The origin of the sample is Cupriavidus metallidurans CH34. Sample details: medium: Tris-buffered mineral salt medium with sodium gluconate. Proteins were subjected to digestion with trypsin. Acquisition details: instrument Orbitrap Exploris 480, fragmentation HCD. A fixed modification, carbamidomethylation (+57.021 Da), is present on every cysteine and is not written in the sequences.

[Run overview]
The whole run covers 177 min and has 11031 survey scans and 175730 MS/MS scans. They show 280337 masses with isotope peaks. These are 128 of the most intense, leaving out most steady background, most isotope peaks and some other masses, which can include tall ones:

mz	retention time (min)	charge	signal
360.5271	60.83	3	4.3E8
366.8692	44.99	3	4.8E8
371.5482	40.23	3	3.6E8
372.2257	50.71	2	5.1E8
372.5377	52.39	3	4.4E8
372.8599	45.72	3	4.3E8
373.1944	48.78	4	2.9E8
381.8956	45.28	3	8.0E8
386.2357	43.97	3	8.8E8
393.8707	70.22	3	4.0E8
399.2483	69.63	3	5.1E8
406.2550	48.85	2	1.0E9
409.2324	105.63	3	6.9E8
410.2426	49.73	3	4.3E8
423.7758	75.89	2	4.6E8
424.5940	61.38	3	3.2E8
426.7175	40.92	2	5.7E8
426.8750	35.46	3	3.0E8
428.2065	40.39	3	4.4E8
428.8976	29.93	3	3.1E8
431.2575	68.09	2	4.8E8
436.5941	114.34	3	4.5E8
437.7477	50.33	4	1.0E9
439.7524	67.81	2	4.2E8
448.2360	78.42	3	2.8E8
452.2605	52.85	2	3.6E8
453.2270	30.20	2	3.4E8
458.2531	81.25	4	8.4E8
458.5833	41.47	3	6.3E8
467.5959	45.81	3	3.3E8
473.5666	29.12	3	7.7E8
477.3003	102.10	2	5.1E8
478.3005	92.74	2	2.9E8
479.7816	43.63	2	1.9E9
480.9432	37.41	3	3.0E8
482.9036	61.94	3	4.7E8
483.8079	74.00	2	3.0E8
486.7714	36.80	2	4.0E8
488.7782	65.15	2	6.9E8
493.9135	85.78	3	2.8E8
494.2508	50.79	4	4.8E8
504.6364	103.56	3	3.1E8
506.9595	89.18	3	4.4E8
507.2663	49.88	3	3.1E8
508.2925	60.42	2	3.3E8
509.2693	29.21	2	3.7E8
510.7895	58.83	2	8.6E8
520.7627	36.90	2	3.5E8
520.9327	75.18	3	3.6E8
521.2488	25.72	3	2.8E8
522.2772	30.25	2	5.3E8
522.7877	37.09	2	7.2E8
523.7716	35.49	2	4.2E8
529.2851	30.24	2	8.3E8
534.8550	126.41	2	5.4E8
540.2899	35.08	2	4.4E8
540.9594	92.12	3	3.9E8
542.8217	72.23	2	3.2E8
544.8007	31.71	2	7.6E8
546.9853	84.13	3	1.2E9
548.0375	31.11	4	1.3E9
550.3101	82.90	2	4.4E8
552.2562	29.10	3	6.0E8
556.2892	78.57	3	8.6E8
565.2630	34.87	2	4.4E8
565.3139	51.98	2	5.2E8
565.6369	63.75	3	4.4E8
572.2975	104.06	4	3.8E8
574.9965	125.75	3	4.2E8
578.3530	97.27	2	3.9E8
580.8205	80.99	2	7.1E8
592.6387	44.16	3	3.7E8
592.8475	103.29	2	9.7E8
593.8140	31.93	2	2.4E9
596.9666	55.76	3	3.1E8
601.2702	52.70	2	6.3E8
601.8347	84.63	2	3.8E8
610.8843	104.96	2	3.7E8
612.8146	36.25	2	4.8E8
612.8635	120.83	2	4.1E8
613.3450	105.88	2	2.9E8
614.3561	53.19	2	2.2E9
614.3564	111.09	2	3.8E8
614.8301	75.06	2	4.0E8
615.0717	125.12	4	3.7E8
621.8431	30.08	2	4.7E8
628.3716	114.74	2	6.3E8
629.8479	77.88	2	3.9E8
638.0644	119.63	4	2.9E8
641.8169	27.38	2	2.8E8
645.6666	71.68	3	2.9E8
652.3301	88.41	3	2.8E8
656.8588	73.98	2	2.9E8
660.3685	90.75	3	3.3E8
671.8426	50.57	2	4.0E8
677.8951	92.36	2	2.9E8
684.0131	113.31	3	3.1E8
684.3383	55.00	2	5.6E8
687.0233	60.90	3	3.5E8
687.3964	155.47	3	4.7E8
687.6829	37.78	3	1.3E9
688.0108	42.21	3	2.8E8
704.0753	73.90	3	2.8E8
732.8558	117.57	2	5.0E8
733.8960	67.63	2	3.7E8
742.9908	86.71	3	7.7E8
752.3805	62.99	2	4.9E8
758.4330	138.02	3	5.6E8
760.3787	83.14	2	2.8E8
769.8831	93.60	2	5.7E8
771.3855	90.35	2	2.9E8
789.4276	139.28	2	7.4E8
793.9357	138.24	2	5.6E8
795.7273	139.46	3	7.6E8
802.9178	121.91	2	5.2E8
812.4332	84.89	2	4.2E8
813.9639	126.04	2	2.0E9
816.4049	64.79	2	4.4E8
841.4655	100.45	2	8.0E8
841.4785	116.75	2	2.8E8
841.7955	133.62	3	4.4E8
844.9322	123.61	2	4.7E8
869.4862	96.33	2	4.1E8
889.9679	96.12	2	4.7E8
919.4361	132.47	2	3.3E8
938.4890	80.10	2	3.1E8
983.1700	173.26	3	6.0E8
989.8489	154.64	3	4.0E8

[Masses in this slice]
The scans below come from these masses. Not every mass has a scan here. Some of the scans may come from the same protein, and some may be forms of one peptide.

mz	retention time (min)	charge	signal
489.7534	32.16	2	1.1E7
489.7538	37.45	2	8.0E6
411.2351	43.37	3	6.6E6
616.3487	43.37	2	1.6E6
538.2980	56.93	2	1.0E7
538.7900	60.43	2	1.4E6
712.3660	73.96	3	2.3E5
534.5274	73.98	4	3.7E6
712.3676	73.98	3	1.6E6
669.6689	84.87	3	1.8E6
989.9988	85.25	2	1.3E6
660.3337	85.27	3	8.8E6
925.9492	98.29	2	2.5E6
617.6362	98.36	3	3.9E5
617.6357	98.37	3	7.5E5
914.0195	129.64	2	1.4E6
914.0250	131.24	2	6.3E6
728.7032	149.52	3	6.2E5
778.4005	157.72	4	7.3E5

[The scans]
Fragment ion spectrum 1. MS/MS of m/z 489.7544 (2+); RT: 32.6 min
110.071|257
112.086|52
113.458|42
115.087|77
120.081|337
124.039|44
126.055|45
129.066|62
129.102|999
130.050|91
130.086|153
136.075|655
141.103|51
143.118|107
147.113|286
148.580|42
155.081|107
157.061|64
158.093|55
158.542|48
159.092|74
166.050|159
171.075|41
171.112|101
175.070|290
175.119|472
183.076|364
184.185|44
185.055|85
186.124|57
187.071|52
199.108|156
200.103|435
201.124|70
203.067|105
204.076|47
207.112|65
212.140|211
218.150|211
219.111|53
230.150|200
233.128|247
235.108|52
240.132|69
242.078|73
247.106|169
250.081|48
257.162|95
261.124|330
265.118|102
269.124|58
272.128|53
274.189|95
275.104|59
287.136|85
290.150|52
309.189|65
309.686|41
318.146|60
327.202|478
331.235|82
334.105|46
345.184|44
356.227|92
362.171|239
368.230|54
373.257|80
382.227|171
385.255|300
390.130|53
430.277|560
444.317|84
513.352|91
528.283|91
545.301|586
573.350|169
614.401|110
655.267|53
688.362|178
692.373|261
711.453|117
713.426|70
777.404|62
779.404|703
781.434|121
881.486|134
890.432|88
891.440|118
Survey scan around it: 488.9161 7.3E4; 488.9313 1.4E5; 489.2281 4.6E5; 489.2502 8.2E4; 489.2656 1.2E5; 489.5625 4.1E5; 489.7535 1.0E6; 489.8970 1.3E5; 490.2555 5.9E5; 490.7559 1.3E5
Best hit: AQSFN(+0.98)GVVR
Conf.: 99%
Peaks accounted for: 779.404 y7, 545.301 y5, 430.277 y4, 175.119 y1, 200.103 b2, 183.076 b2-NH3, 120.081 Imm-F, 692.373 y6, 274.189 y2, 257.162 y2-NH3, 356.227 y3-NH3, 528.283 y5-NH3, 890.432 y8-NH3, 287.136 b3, 373.257 y3, 269.124 b3-H2O, 158.093 y1-NH3, 112.086 Imm-R-NH3

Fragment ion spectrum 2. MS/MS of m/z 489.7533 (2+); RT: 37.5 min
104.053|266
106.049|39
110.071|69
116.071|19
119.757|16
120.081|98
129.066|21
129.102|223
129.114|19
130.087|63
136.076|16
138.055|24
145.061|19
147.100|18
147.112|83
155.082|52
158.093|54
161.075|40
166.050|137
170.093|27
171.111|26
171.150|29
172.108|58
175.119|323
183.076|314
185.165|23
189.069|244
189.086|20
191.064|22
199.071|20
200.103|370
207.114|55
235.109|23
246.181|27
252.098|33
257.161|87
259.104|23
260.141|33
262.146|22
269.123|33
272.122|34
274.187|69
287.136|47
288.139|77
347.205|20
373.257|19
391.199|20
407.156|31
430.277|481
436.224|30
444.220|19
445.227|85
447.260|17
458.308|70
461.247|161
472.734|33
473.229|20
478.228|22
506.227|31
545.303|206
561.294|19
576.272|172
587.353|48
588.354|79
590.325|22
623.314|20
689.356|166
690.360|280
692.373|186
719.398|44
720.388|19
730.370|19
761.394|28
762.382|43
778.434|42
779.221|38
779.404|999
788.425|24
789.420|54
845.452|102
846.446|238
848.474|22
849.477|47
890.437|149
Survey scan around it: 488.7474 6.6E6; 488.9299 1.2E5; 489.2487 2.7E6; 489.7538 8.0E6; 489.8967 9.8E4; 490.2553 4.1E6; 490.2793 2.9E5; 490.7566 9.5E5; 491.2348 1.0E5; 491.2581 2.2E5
The same precursor as scan 1, but 5 min later. The peaks in common include scan 1's b3, y1, y2, y3, y4, y5, y6 and y7.
Best hit: AQSFN(+0.98)GVVR
Conf.: 99%
Peaks accounted for: 779.404 y7, 430.277 y4, 200.103 b2, 175.119 y1, 183.076 b2-NH3, 545.303 y5, 692.373 y6, 890.437 y8-NH3, 120.081 Imm-F, 257.161 y2-NH3, 445.227 y8-H2O²⁺, 274.187 y2, 172.108 a2, 207.114 internal SF-CO, 158.093 y1-NH3, 287.136 b3, 762.382 y7-NH3, 272.122 internal N(+0.98)GV, 269.123 b3-H2O, 407.156 internal SFN(+0.98)G, 761.394 y7-H2O, 235.109 internal SF, 129.114 Imm-R, 373.257 y3

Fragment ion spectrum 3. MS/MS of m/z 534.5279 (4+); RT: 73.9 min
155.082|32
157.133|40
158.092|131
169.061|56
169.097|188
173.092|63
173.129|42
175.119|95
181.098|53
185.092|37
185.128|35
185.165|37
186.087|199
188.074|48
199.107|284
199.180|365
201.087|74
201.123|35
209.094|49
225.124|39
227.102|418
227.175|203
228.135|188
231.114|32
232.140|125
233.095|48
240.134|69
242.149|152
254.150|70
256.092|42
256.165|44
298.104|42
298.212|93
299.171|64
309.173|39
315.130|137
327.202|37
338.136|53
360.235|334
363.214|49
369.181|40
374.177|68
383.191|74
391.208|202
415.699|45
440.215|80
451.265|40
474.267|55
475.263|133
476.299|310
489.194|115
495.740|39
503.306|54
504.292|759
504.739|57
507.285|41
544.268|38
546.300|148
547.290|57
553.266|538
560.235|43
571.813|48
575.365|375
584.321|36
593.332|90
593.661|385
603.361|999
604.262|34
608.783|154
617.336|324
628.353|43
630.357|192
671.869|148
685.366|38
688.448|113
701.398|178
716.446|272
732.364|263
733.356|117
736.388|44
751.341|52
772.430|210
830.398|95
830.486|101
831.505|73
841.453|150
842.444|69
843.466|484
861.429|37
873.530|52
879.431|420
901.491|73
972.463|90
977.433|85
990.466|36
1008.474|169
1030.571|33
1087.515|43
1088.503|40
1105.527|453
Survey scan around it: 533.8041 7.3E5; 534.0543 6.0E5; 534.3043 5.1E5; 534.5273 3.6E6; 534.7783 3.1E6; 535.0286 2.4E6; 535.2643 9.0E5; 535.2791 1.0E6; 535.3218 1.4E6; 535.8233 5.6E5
Best hit: RAYIVLNAEPEFDAADGRK
Conf.: 99%
Peaks accounted for: 603.361 b5, 504.292 b4, 553.266 y10²⁺, 1105.527 y10, 879.431 y8, 227.102 internal EP, 575.365 a5, 360.235 y3, 617.336 y6, 476.299 a4, 199.107 internal EP-CO, 716.446 b6, 732.364 y7, 391.208 b3, 186.087 internal NA, 228.135 internal LN, 1008.474 y9, 608.783 y11-H2O²⁺, 546.300 y5, 315.130 internal NAE, 475.263 y4, 158.092 internal NA-CO, 688.448 a6, 830.486 b7, 440.215 y8²⁺, 201.087 internal AE, 374.177 b3-NH3, 299.171 internal LNA, 173.092 internal AE-CO, 504.739 y9²⁺, 209.094 internal EP-H2O, 363.214 a3, 560.235 internal PEFDA, 1087.515 y10-H2O, 1088.503 y10-NH3, 369.181 y10³⁺, 451.265 b8²⁺, 309.173 y6²⁺, 495.740 y9-H2O²⁺, 544.268 y10-H2O²⁺, 327.202 internal VLN, 861.429 y8-H2O, 990.466 y9-H2O, 1030.571 b9

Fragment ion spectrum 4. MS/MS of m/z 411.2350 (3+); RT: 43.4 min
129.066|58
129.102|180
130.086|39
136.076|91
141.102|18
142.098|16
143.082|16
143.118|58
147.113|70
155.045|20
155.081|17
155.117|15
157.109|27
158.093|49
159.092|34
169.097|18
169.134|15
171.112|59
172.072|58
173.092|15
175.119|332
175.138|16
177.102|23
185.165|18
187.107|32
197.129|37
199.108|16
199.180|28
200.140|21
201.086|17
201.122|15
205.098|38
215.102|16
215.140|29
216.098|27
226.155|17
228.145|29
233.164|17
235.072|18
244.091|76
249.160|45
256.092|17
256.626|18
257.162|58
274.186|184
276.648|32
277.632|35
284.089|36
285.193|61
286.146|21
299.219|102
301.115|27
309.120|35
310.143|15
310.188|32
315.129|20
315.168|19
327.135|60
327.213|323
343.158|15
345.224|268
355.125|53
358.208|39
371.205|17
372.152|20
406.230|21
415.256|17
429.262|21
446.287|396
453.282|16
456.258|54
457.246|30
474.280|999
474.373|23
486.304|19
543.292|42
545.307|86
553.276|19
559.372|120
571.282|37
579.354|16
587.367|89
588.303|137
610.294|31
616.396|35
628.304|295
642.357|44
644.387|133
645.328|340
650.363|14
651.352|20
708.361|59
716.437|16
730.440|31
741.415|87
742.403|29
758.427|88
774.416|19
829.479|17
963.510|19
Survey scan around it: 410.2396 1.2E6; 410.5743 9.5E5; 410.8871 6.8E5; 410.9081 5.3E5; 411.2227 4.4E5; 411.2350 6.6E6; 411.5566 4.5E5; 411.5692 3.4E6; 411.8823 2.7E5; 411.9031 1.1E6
Best hit: RAVFLGNEAVR
Conf.: 99%
Peaks accounted for: 474.280 b4, 446.287 a4, 645.328 y6, 175.119 y1, 327.213 b3, 628.304 y6-NH3, 345.224 y3, 274.186 y2, 588.303 y5, 644.387 b6, 559.372 a5, 299.219 a3, 587.367 b5, 758.427 b7, 244.091 internal NE, 171.112 internal AV, 257.162 y2-NH3, 143.118 internal AV-CO, 172.072 internal GN, 456.258 y4-H2O, 158.093 y1-NH3, 571.282 y5-NH3, 310.188 b3-NH3, 457.246 y4-NH3, 228.145 b2, 216.098 internal NE-CO, 157.109 y1-H2O, 301.115 internal GNE, 286.146 y5-NH3²⁺, 372.152 internal GNEA, 315.129 internal NEA, 371.205 b7-NH3²⁺, 201.086 internal EA, 173.092 internal EA-CO

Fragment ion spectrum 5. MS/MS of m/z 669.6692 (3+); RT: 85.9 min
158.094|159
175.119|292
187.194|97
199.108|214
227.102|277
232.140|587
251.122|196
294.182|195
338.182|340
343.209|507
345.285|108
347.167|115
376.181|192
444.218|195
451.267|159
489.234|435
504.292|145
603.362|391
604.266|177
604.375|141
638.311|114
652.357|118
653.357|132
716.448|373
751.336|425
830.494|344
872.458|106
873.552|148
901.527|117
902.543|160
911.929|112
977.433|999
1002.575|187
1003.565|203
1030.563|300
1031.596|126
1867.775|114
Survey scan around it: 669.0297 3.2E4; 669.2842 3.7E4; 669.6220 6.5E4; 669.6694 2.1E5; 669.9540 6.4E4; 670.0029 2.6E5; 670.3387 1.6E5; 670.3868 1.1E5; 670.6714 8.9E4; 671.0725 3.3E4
Against scan 3, this peptide measures about 128.10 Da lighter. Shared peaks include that scan's b4, b5, b6, b7, b8²⁺ and b9. Shifted by that mass: scan 3's y3 to 232.140 (y2 here), y4 to 347.167 (y3 here), y6 to 489.234 (y5 here), y7 to 604.266 (y6 here), y8 to 751.336 (y7 here).
Best hit: RAYIVLNAEPEFDAADGR
Conf.: 99%
Peaks accounted for: 977.433 y9, 232.140 y2, 489.234 y5, 751.336 y7, 603.362 b5, 716.448 b6, 830.494 b7, 1030.563 b9, 175.119 y1, 227.102 internal EP, 199.108 internal EP-CO, 1002.575 a9, 604.266 y6, 451.267 b8²⁺, 158.094 y1-NH3, 504.292 b4, 901.527 b8, 347.167 y3

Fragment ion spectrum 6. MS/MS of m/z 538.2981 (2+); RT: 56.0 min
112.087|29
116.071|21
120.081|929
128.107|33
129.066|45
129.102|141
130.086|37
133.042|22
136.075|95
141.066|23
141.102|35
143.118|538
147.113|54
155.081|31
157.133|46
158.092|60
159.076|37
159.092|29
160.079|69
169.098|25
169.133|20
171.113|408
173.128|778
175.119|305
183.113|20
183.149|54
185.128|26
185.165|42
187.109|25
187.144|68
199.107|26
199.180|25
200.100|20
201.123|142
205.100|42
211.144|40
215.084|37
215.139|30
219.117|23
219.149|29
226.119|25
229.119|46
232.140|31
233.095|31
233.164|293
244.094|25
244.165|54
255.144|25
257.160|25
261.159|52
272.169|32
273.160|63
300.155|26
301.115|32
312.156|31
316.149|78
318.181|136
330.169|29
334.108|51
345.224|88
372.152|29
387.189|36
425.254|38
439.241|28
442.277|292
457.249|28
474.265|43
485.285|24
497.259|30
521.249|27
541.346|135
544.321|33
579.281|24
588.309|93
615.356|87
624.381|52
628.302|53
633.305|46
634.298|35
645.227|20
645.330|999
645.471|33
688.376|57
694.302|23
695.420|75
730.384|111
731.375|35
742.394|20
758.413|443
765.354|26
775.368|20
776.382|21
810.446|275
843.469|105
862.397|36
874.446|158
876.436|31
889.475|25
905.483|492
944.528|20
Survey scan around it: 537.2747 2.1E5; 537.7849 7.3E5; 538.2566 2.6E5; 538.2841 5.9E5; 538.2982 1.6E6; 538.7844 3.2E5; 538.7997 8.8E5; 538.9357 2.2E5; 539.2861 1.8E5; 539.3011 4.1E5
Compared with scan 4, this peptide measures about 156.10 Da lighter. Recurring here: scan 4's y1, y3, y5 and y6. Moved by the same mass: scan 4's b3 to 171.113 (b2 here), b4 to 318.181 (b3 here).
Best hit: AVFLGNEAVR
Conf.: 99%
Peaks accounted for: 645.330 y6, 120.081 Imm-F, 143.118 a2, 905.483 y8, 758.413 y7, 171.113 b2, 175.119 y1, 233.164 internal FL-CO, 318.181 b3, 588.309 y5, 345.224 y3, 158.092 y1-NH3, 628.302 y6-NH3, 261.159 internal FL, 474.265 y4, 731.375 b7, 301.115 internal GNE, 112.087 Imm-R-NH3, 372.152 internal GNEA, 300.155 internal EAV, 244.094 internal NE, 257.160 y2-NH3
Likely co-fragmented peptide: SIDAM(+15.99)VPIGR, 2+, precursor 537.78. Ions: 201.123 b2, 232.140 y2, 316.149 b3, 387.189 b4, 442.277 y4, 541.346 y5, 688.376 y6, 874.446 y8

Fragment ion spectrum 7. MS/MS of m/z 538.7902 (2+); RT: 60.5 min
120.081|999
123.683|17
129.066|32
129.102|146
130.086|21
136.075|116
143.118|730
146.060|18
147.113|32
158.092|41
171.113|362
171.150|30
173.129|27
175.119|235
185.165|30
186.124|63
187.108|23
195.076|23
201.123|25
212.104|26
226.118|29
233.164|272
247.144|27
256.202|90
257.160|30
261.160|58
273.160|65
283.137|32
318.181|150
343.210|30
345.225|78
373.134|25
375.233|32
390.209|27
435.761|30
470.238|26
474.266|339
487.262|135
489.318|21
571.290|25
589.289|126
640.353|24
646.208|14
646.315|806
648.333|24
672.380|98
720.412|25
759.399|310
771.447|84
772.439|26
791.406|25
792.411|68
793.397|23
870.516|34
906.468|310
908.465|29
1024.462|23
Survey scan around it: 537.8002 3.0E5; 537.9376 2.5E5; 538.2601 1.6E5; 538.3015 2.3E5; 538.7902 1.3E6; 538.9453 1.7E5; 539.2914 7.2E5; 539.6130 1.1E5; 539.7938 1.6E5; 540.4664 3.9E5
Relative to scan 6, the neutral mass is about 0.98 Da heavier. Shared peaks include that scan's b2, b3, y1, y3 and y4. Shifted by that mass: that scan's y5 to 589.289, y6 to 646.315, y7 to 759.399, y8 to 906.468.
Best hit: AVFLGN(+0.98)EAVR
Conf.: 99%
Peaks accounted for: 120.081 Imm-F, 646.315 y6, 143.118 a2, 171.113 b2, 474.266 y4, 906.468 y8, 759.399 y7, 233.164 internal FL-CO, 175.119 y1, 318.181 b3, 589.289 y5, 345.225 y3, 261.160 internal FL, 158.092 y1-NH3, 257.160 y2-NH3, 247.144 internal VF, 373.134 internal GN(+0.98)EA

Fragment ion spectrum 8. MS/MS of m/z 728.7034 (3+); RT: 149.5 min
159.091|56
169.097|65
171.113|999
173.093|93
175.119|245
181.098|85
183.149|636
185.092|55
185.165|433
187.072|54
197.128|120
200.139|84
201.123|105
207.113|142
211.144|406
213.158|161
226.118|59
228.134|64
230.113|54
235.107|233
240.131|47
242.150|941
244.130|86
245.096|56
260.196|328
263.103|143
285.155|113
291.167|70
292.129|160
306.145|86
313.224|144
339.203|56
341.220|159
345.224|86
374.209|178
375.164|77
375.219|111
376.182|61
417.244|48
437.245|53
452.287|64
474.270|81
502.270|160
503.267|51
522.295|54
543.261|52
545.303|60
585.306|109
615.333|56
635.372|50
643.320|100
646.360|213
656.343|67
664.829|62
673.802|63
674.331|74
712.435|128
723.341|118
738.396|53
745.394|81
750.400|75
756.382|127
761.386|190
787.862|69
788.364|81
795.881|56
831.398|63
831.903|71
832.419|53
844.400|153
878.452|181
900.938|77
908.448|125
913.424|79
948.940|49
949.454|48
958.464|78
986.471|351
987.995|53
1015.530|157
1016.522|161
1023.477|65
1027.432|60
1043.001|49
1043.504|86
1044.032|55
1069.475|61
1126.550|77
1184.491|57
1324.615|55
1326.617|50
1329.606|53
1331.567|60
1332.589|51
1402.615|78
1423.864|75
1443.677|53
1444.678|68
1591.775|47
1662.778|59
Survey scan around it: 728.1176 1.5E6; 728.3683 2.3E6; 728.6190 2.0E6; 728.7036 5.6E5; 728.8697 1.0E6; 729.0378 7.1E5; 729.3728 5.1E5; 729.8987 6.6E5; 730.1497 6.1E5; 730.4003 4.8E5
Best hit: VLGNLLEVPGFDFDTAEAVR plus a sodium ion in place of a proton (+21.982 Da), site not determined
Conf.: 90%
Peaks accounted for: 185.165 a2, 986.471 y18²⁺, 175.119 y1, 646.360 y6, 761.386 y7, 213.158 b2, 341.220 internal NLL, 844.400 y15²⁺, 908.448 y8, 723.341 y13²⁺, 285.155 internal LGN, 345.224 y3, 1043.504 y19²⁺ M+1, 788.364 y14²⁺ M+1, 474.270 y4, 900.938 y16²⁺, 787.862 y14²⁺, 673.802 y12²⁺, 1027.432 y9-H2O, 545.303 y5, 1043.001 y19²⁺, 948.940 y17-H2O²⁺, 949.454 y17-NH3²⁺

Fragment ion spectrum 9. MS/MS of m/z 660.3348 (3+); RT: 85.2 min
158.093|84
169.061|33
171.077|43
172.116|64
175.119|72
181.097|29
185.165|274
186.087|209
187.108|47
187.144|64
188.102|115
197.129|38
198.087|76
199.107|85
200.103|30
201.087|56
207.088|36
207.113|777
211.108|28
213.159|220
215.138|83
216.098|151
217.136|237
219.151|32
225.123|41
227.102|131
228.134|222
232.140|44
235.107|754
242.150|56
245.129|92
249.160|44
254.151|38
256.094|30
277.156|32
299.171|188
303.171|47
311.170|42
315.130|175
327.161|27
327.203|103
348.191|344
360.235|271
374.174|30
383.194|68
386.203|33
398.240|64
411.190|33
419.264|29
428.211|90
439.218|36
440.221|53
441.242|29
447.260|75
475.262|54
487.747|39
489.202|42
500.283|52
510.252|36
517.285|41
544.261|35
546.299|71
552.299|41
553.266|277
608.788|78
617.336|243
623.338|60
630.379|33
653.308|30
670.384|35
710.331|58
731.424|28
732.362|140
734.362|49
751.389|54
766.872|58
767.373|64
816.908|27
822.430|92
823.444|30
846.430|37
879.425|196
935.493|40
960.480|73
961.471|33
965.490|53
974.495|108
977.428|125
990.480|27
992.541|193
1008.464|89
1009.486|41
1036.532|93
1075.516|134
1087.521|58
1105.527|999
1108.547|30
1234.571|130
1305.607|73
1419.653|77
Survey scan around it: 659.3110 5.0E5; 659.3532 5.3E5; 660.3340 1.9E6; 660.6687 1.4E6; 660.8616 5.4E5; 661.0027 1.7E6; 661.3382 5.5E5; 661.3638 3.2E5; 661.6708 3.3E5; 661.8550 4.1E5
Compared with scan 3, the neutral mass is about 156.10 Da lighter. Recurring here: scan 3's y5, y6, y7, y8, y8²⁺, y9, y10 and y10²⁺. Moved by the same mass: that scan's b3 to 235.107 (b2 here), b4 to 348.191 (b3 here), b5 to 447.260 (b4 here).
Best hit: AYIVLNAEPEFDAADGRK
Conf.: 99%
Peaks accounted for: 1105.527 y10, 207.113 a2, 235.107 b2, 348.191 b3, 553.266 y10²⁺, 185.165 internal IV-CO, 360.235 y3, 617.336 y6, 228.134 internal LN, 213.159 internal IV, 186.087 internal NA, 879.425 y8, 299.171 internal LNA, 315.130 internal NAE, 732.362 y7, 227.102 internal EP, 1234.571 y11, 327.203 internal VLN, 428.211 internal LNAE, 1008.464 y9, 199.107 internal EP-CO, 158.093 internal NA-CO, 608.788 y11-H2O²⁺, 1419.653 y13, 447.260 b4, 1305.607 y12, 546.299 y5, 398.240 internal VLNA, 767.373 y14²⁺ M+1, 710.331 y13²⁺, 766.872 y14²⁺, 1087.521 y10-H2O, 201.087 internal AE, 475.262 y4, 440.221 y8²⁺, 249.160 internal YI-CO, 544.261 y10-H2O²⁺, 277.156 internal YI, 374.174 internal PEF, 653.308 y12²⁺, 419.264 a4
Likely co-fragmented peptide: NTLGLAQALYEK, 2+, precursor 660.86. Ions: 216.098 b2, 386.203 b4, 439.218 y3, 552.299 y4, 623.338 y5, 822.430 y7, 992.541 y9

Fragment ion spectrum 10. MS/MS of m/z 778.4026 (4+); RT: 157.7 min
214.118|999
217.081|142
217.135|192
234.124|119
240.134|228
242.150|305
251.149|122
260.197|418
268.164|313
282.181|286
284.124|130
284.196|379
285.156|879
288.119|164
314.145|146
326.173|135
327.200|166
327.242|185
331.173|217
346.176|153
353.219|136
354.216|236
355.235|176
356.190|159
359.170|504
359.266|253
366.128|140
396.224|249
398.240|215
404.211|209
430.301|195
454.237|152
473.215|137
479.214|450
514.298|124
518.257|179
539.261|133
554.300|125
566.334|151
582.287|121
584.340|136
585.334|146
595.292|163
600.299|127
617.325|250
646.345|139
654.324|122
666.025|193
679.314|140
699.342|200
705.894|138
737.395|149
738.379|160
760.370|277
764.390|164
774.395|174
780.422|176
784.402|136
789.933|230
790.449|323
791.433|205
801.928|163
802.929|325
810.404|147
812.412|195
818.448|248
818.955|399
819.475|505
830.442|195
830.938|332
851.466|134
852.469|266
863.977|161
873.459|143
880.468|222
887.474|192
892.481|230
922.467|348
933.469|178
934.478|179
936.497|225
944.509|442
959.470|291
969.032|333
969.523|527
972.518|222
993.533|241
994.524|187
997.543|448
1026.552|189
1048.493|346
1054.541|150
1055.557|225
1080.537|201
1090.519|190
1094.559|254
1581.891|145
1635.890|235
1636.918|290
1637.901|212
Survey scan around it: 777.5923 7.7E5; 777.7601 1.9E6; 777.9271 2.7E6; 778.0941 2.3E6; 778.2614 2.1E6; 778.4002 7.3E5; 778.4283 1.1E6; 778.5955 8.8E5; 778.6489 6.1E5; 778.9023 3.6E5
Best hit: SEAALQYADVILPVAPFTETAGTFVNAEGK isolated at M+1
Conf.: 90%
Peaks accounted for: 922.467 y9, 1048.493 b10, 1094.559 y11, 617.325 y6, 404.211 y4, 518.257 y5, 288.119 b3, 764.390 y7, 454.237 b5-H2O, 217.081 b2, 539.261 y11-NH3²⁺, 600.299 b6, 582.287 b6-H2O

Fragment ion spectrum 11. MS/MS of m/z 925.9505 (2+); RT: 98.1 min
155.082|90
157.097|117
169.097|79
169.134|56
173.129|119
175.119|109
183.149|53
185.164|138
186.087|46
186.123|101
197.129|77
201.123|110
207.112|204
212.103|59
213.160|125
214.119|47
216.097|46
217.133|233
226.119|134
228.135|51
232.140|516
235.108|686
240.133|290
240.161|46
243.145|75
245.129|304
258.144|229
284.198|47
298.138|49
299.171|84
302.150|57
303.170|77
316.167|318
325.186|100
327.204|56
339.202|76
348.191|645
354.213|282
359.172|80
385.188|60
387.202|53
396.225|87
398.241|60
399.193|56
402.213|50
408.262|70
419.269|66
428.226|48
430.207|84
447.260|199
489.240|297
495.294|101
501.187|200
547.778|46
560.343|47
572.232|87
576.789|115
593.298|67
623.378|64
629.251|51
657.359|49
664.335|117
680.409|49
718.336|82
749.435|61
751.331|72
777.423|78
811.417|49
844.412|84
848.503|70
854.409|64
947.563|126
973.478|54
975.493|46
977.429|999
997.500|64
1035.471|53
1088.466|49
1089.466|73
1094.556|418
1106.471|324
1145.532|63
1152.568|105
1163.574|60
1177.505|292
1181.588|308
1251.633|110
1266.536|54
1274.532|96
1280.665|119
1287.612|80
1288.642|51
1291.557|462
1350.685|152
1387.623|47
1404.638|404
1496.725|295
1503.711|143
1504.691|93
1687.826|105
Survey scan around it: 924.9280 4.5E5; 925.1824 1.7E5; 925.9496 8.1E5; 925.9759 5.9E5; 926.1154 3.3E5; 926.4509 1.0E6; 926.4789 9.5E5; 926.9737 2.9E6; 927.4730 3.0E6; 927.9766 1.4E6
Against scan 9, the neutral mass is about 128.10 Da lighter. Recurring here: scan 9's b2, b3 and b4. Moved by the same mass: that scan's y3 to 232.140 (y2 here), y6 to 489.240 (y5 here), y8 to 751.331 (y7 here), y10 to 977.429 (y9 here), y11 to 1106.471 (y10 here).
Best hit: AYIVLNAEPEFDAADGR
Conf.: 99%
Peaks accounted for: 977.429 y9, 235.108 b2, 348.191 b3, 232.140 y2, 1291.557 y12, 1404.638 y13, 1106.471 y10, 489.240 y5, 1177.505 y11, 207.112 a2, 447.260 b4, 1503.711 y14, 185.164 internal IV-CO, 213.160 internal IV, 175.119 y1, 1274.532 y12-NH3, 299.171 internal LNA, 751.331 y7, 398.241 internal VLNA, 327.204 internal VLN, 228.135 internal LN, 657.359 b6-NH3, 1088.466 y10-H2O, 298.138 internal AEP, 1387.623 y13-NH3, 560.343 b5, 186.087 internal NA
Likely co-fragmented peptide: GVTVNTVSPGYIATDMVK, 2+, precursor 926.48. Ions: 157.097 b2, 258.144 b3, 593.298 y5, 664.335 y6, 997.500 y9, 1094.556 y10, 1181.588 y11

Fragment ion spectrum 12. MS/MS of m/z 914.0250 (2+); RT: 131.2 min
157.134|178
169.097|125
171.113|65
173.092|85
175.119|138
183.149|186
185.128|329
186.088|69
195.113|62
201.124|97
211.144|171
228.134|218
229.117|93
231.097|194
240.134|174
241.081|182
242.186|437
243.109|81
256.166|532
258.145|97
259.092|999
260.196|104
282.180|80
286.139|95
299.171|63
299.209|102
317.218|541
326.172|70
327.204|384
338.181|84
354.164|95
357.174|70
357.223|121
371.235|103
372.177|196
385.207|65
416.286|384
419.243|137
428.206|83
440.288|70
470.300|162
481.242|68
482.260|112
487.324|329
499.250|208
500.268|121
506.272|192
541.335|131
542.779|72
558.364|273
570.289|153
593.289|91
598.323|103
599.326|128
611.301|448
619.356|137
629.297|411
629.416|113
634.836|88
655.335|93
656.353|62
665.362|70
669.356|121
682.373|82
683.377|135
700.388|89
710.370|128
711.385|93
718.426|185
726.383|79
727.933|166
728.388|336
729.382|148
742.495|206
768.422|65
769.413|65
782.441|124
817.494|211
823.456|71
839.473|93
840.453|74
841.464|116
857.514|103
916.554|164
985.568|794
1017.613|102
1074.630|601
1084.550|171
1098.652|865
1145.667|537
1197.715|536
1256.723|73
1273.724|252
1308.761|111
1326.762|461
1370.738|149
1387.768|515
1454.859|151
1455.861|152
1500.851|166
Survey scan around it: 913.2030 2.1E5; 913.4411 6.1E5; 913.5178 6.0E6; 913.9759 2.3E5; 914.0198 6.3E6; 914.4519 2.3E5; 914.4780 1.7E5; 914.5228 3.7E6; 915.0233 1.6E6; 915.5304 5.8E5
Best hit: ALAALNQAGTVVVLSPFR
Conf.: 99%
Peaks accounted for: 1074.630 y10, 1145.667 y11, 256.166 b3, 1387.768 y13, 327.204 b4, 185.128 b2, 1273.724 y12, 817.494 y7, 506.272 y4, 718.426 y6, 157.134 a2, 240.134 internal GTV-H2O, 1500.851 y14, 916.554 y8, 1370.738 y13-NH3, 175.119 y1, 619.356 y5, 419.243 y3, 299.209 a4, 1017.613 y9, 258.145 internal GTV, 440.288 b5, 665.362 b7-NH3, 299.171 internal ALN
Likely co-fragmented peptide: EEIKEVLAGDIAAAVGLK, 2+, precursor 913.52. Ions: 259.092 b2, 260.196 y2, 317.218 y3, 372.177 b3, 416.286 y4, 487.324 y5, 500.268 b4, 558.364 y6, 841.464 b7, 857.514 y9, 985.568 y11, 1084.550 b10, 1098.652 y12, 1197.715 y13, 1326.762 y14, 1454.859 y15

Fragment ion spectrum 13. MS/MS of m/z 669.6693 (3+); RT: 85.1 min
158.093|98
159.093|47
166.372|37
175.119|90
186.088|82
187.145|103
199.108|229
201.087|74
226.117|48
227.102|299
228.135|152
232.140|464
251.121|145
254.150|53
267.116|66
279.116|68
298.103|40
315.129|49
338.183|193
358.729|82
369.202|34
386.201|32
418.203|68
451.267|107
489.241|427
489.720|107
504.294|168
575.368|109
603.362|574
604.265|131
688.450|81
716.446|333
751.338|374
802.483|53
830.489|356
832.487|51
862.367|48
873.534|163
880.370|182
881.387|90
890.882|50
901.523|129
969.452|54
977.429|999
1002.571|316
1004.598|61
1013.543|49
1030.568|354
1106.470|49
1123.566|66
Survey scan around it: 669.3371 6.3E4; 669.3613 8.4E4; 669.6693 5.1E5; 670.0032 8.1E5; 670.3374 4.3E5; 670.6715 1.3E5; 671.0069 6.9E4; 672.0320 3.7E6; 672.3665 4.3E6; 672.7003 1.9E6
Same precursor as scan 5. The peaks in common include that scan's b8²⁺, b9, y1, y2, y5, y6, y7 and y9.
Best hit: RAYIVLNAEPEFDAADGR
Conf.: 99%
Peaks accounted for: 977.429 y9, 603.362 b5, 232.140 y2, 489.241 y5, 751.338 y7, 830.489 b7, 1030.568 b9, 716.446 b6, 1002.571 a9, 227.102 internal EP, 199.108 internal EP-CO, 880.370 y8, 504.294 b4, 873.534 a8, 228.135 internal LN, 604.265 y6, 901.523 b8, 575.368 a5, 451.267 b8²⁺, 158.093 y1-NH3, 175.119 y1, 186.088 internal NA, 358.729 b6²⁺, 688.450 a6, 201.087 internal AE, 418.203 y4, 1106.470 y10, 1013.543 b9-NH3, 315.129 internal NAE, 862.367 y8-H2O

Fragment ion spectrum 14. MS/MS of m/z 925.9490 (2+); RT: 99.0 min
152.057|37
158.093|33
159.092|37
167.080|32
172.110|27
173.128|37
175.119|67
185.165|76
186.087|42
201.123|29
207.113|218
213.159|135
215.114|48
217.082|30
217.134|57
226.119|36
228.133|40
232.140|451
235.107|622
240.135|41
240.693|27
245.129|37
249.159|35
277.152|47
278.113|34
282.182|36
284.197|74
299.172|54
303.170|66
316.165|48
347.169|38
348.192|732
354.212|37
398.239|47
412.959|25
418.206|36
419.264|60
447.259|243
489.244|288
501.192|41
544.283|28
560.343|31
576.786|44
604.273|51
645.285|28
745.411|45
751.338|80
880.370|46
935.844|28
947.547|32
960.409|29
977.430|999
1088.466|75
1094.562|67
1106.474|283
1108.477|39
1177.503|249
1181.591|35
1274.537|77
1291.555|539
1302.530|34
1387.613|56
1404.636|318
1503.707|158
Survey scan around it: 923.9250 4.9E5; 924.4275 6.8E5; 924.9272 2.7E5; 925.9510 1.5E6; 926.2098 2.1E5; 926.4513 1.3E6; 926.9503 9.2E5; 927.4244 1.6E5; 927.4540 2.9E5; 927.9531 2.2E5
Same precursor as scan 11. The peaks in common include scan 11's y5, y7, y9, y10, y11, y12, y13 and y14.
Best hit: AYIVLNAEPEFDAADGR
Conf.: 99%
Peaks accounted for: 977.430 y9, 348.192 b3, 235.107 b2, 1291.555 y12, 232.140 y2, 1404.636 y13, 489.244 y5, 1106.474 y10, 1177.503 y11, 447.259 b4, 207.113 a2, 1503.707 y14, 213.159 internal IV, 751.338 y7, 1274.537 y12-NH3, 185.165 internal IV-CO, 1088.466 y10-H2O, 175.119 y1, 419.264 a4, 1387.613 y13-NH3, 299.172 internal LNA, 604.273 y6, 215.114 y2-NH3, 398.239 internal VLNA, 880.370 y8, 186.087 internal NA, 228.133 internal LN, 347.169 y3, 418.206 y4, 158.093 y1-NH3, 560.343 b5, 960.409 y9-NH3

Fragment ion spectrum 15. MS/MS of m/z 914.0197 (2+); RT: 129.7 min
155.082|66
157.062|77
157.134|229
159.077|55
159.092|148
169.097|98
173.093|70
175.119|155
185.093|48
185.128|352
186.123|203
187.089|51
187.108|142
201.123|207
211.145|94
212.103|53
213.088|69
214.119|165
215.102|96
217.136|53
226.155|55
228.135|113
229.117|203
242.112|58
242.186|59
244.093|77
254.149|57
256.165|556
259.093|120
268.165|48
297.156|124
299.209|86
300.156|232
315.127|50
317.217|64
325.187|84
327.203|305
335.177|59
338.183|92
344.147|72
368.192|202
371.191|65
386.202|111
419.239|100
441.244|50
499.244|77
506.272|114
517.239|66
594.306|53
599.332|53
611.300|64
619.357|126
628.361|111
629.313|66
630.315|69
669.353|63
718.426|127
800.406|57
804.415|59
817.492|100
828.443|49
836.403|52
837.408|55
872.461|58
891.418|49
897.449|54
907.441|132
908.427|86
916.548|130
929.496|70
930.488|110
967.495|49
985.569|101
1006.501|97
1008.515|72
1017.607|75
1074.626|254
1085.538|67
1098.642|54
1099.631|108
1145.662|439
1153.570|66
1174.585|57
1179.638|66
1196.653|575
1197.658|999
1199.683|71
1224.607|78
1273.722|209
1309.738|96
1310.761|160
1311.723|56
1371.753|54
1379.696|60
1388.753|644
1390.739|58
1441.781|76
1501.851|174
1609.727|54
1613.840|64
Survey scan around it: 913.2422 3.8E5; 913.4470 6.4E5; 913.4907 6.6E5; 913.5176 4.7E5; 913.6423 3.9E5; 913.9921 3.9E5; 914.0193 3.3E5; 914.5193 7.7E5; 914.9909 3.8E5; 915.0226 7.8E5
Same precursor as scan 12, but 2 min earlier. Shared peaks include scan 12's y4, y5, y6, y7, y9, y10, y11 and y12.
Best hit: ALAALNQAGTVVVLSPFR
Conf.: 90%
Peaks accounted for: 256.165 b3, 1145.662 y11, 185.128 b2, 327.203 b4, 1074.626 y10, 157.134 a2, 1273.722 y12, 175.119 y1, 718.426 y6, 619.357 y5, 506.272 y4, 628.361 y12-H2O²⁺, 817.492 y7, 419.239 y3, 299.209 a4, 1017.607 y9

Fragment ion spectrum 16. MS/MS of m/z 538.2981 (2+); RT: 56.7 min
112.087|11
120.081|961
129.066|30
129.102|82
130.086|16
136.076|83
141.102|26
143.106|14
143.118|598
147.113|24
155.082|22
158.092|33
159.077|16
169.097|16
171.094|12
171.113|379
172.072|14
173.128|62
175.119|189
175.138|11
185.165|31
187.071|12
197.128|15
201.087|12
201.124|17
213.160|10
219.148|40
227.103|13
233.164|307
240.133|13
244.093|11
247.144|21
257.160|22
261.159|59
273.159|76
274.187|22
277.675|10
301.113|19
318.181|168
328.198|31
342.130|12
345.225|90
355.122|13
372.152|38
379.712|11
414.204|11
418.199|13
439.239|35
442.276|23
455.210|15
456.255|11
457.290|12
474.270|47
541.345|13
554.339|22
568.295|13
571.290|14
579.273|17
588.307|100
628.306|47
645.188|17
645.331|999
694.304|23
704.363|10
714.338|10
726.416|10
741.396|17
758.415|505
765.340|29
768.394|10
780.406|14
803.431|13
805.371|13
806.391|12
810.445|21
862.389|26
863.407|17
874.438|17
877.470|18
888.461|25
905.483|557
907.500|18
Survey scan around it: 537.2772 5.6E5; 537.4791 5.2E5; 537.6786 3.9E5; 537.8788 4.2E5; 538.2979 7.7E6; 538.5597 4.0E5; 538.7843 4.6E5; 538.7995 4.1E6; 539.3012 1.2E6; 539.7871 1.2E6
The same precursor as scan 6. Shared peaks include that scan's b3, y1, y3, y4, y5, y6, y7 and y8.
Best hit: AVFLGNEAVR
Conf.: 99%
Peaks accounted for: 645.331 y6, 120.081 Imm-F, 143.118 a2, 905.483 y8, 758.415 y7, 171.113 b2, 233.164 internal FL-CO, 175.119 y1, 318.181 b3, 588.307 y5, 345.225 y3, 261.159 internal FL, 474.270 y4, 628.306 y6-NH3, 219.148 internal VF-CO, 372.152 internal GNEA, 158.092 y1-NH3, 328.198 y3-NH3, 888.461 y8-NH3, 257.160 y2-NH3, 274.187 y2, 247.144 internal VF, 301.113 internal GNE, 172.072 internal GN, 201.087 internal EA, 244.093 internal NE, 112.087 Imm-R-NH3, 379.712 y7²⁺, 456.255 y4-H2O, 714.338 b7-NH3

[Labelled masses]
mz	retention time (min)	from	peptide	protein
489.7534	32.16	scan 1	AQSFN(+0.98)GVVR	nuoG
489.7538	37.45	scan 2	AQSFN(+0.98)GVVR	nuoG
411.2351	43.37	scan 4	RAVFLGNEAVR	nuoG
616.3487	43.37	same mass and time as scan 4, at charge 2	RAVFLGNEAVR	nuoG
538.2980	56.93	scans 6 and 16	AVFLGNEAVR	nuoG
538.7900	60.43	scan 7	AVFLGN(+0.98)EAVR	nuoG
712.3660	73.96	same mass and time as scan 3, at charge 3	RAYIVLNAEPEFDAADGRK	nuoG
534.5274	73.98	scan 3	RAYIVLNAEPEFDAADGRK	nuoG
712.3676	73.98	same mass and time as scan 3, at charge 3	RAYIVLNAEPEFDAADGRK	nuoG
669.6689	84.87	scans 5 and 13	RAYIVLNAEPEFDAADGR	nuoG
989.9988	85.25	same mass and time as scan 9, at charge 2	AYIVLNAEPEFDAADGRK	nuoG
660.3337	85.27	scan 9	AYIVLNAEPEFDAADGRK	nuoG
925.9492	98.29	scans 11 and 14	AYIVLNAEPEFDAADGR	nuoG
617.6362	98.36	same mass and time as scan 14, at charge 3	AYIVLNAEPEFDAADGR	nuoG
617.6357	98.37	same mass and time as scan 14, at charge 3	AYIVLNAEPEFDAADGR	nuoG
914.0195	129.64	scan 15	ALAALNQAGTVVVLSPFR	nuoG
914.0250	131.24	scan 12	ALAALNQAGTVVVLSPFR	nuoG
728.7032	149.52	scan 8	VLGNLLEVPGFDFDTAEAVR with a sodium ion in place of a proton (+21.982 Da); the site is not settled	nuoG
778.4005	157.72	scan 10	SEAALQYADVILPVAPFTETAGTFVNAEGK isolated at M+1	nuoG

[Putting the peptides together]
- Scans 1, 2, 3, 4, 5, 6, 7, 8, 9, 10, 11, 12, 13, 14, 15 and 16: 10 peptides of NADH-quinone oxidoreductase (nuoG, Q1LPV7). These scans cover residues 471-481, 538-613 and 627-646 of its 790 residues.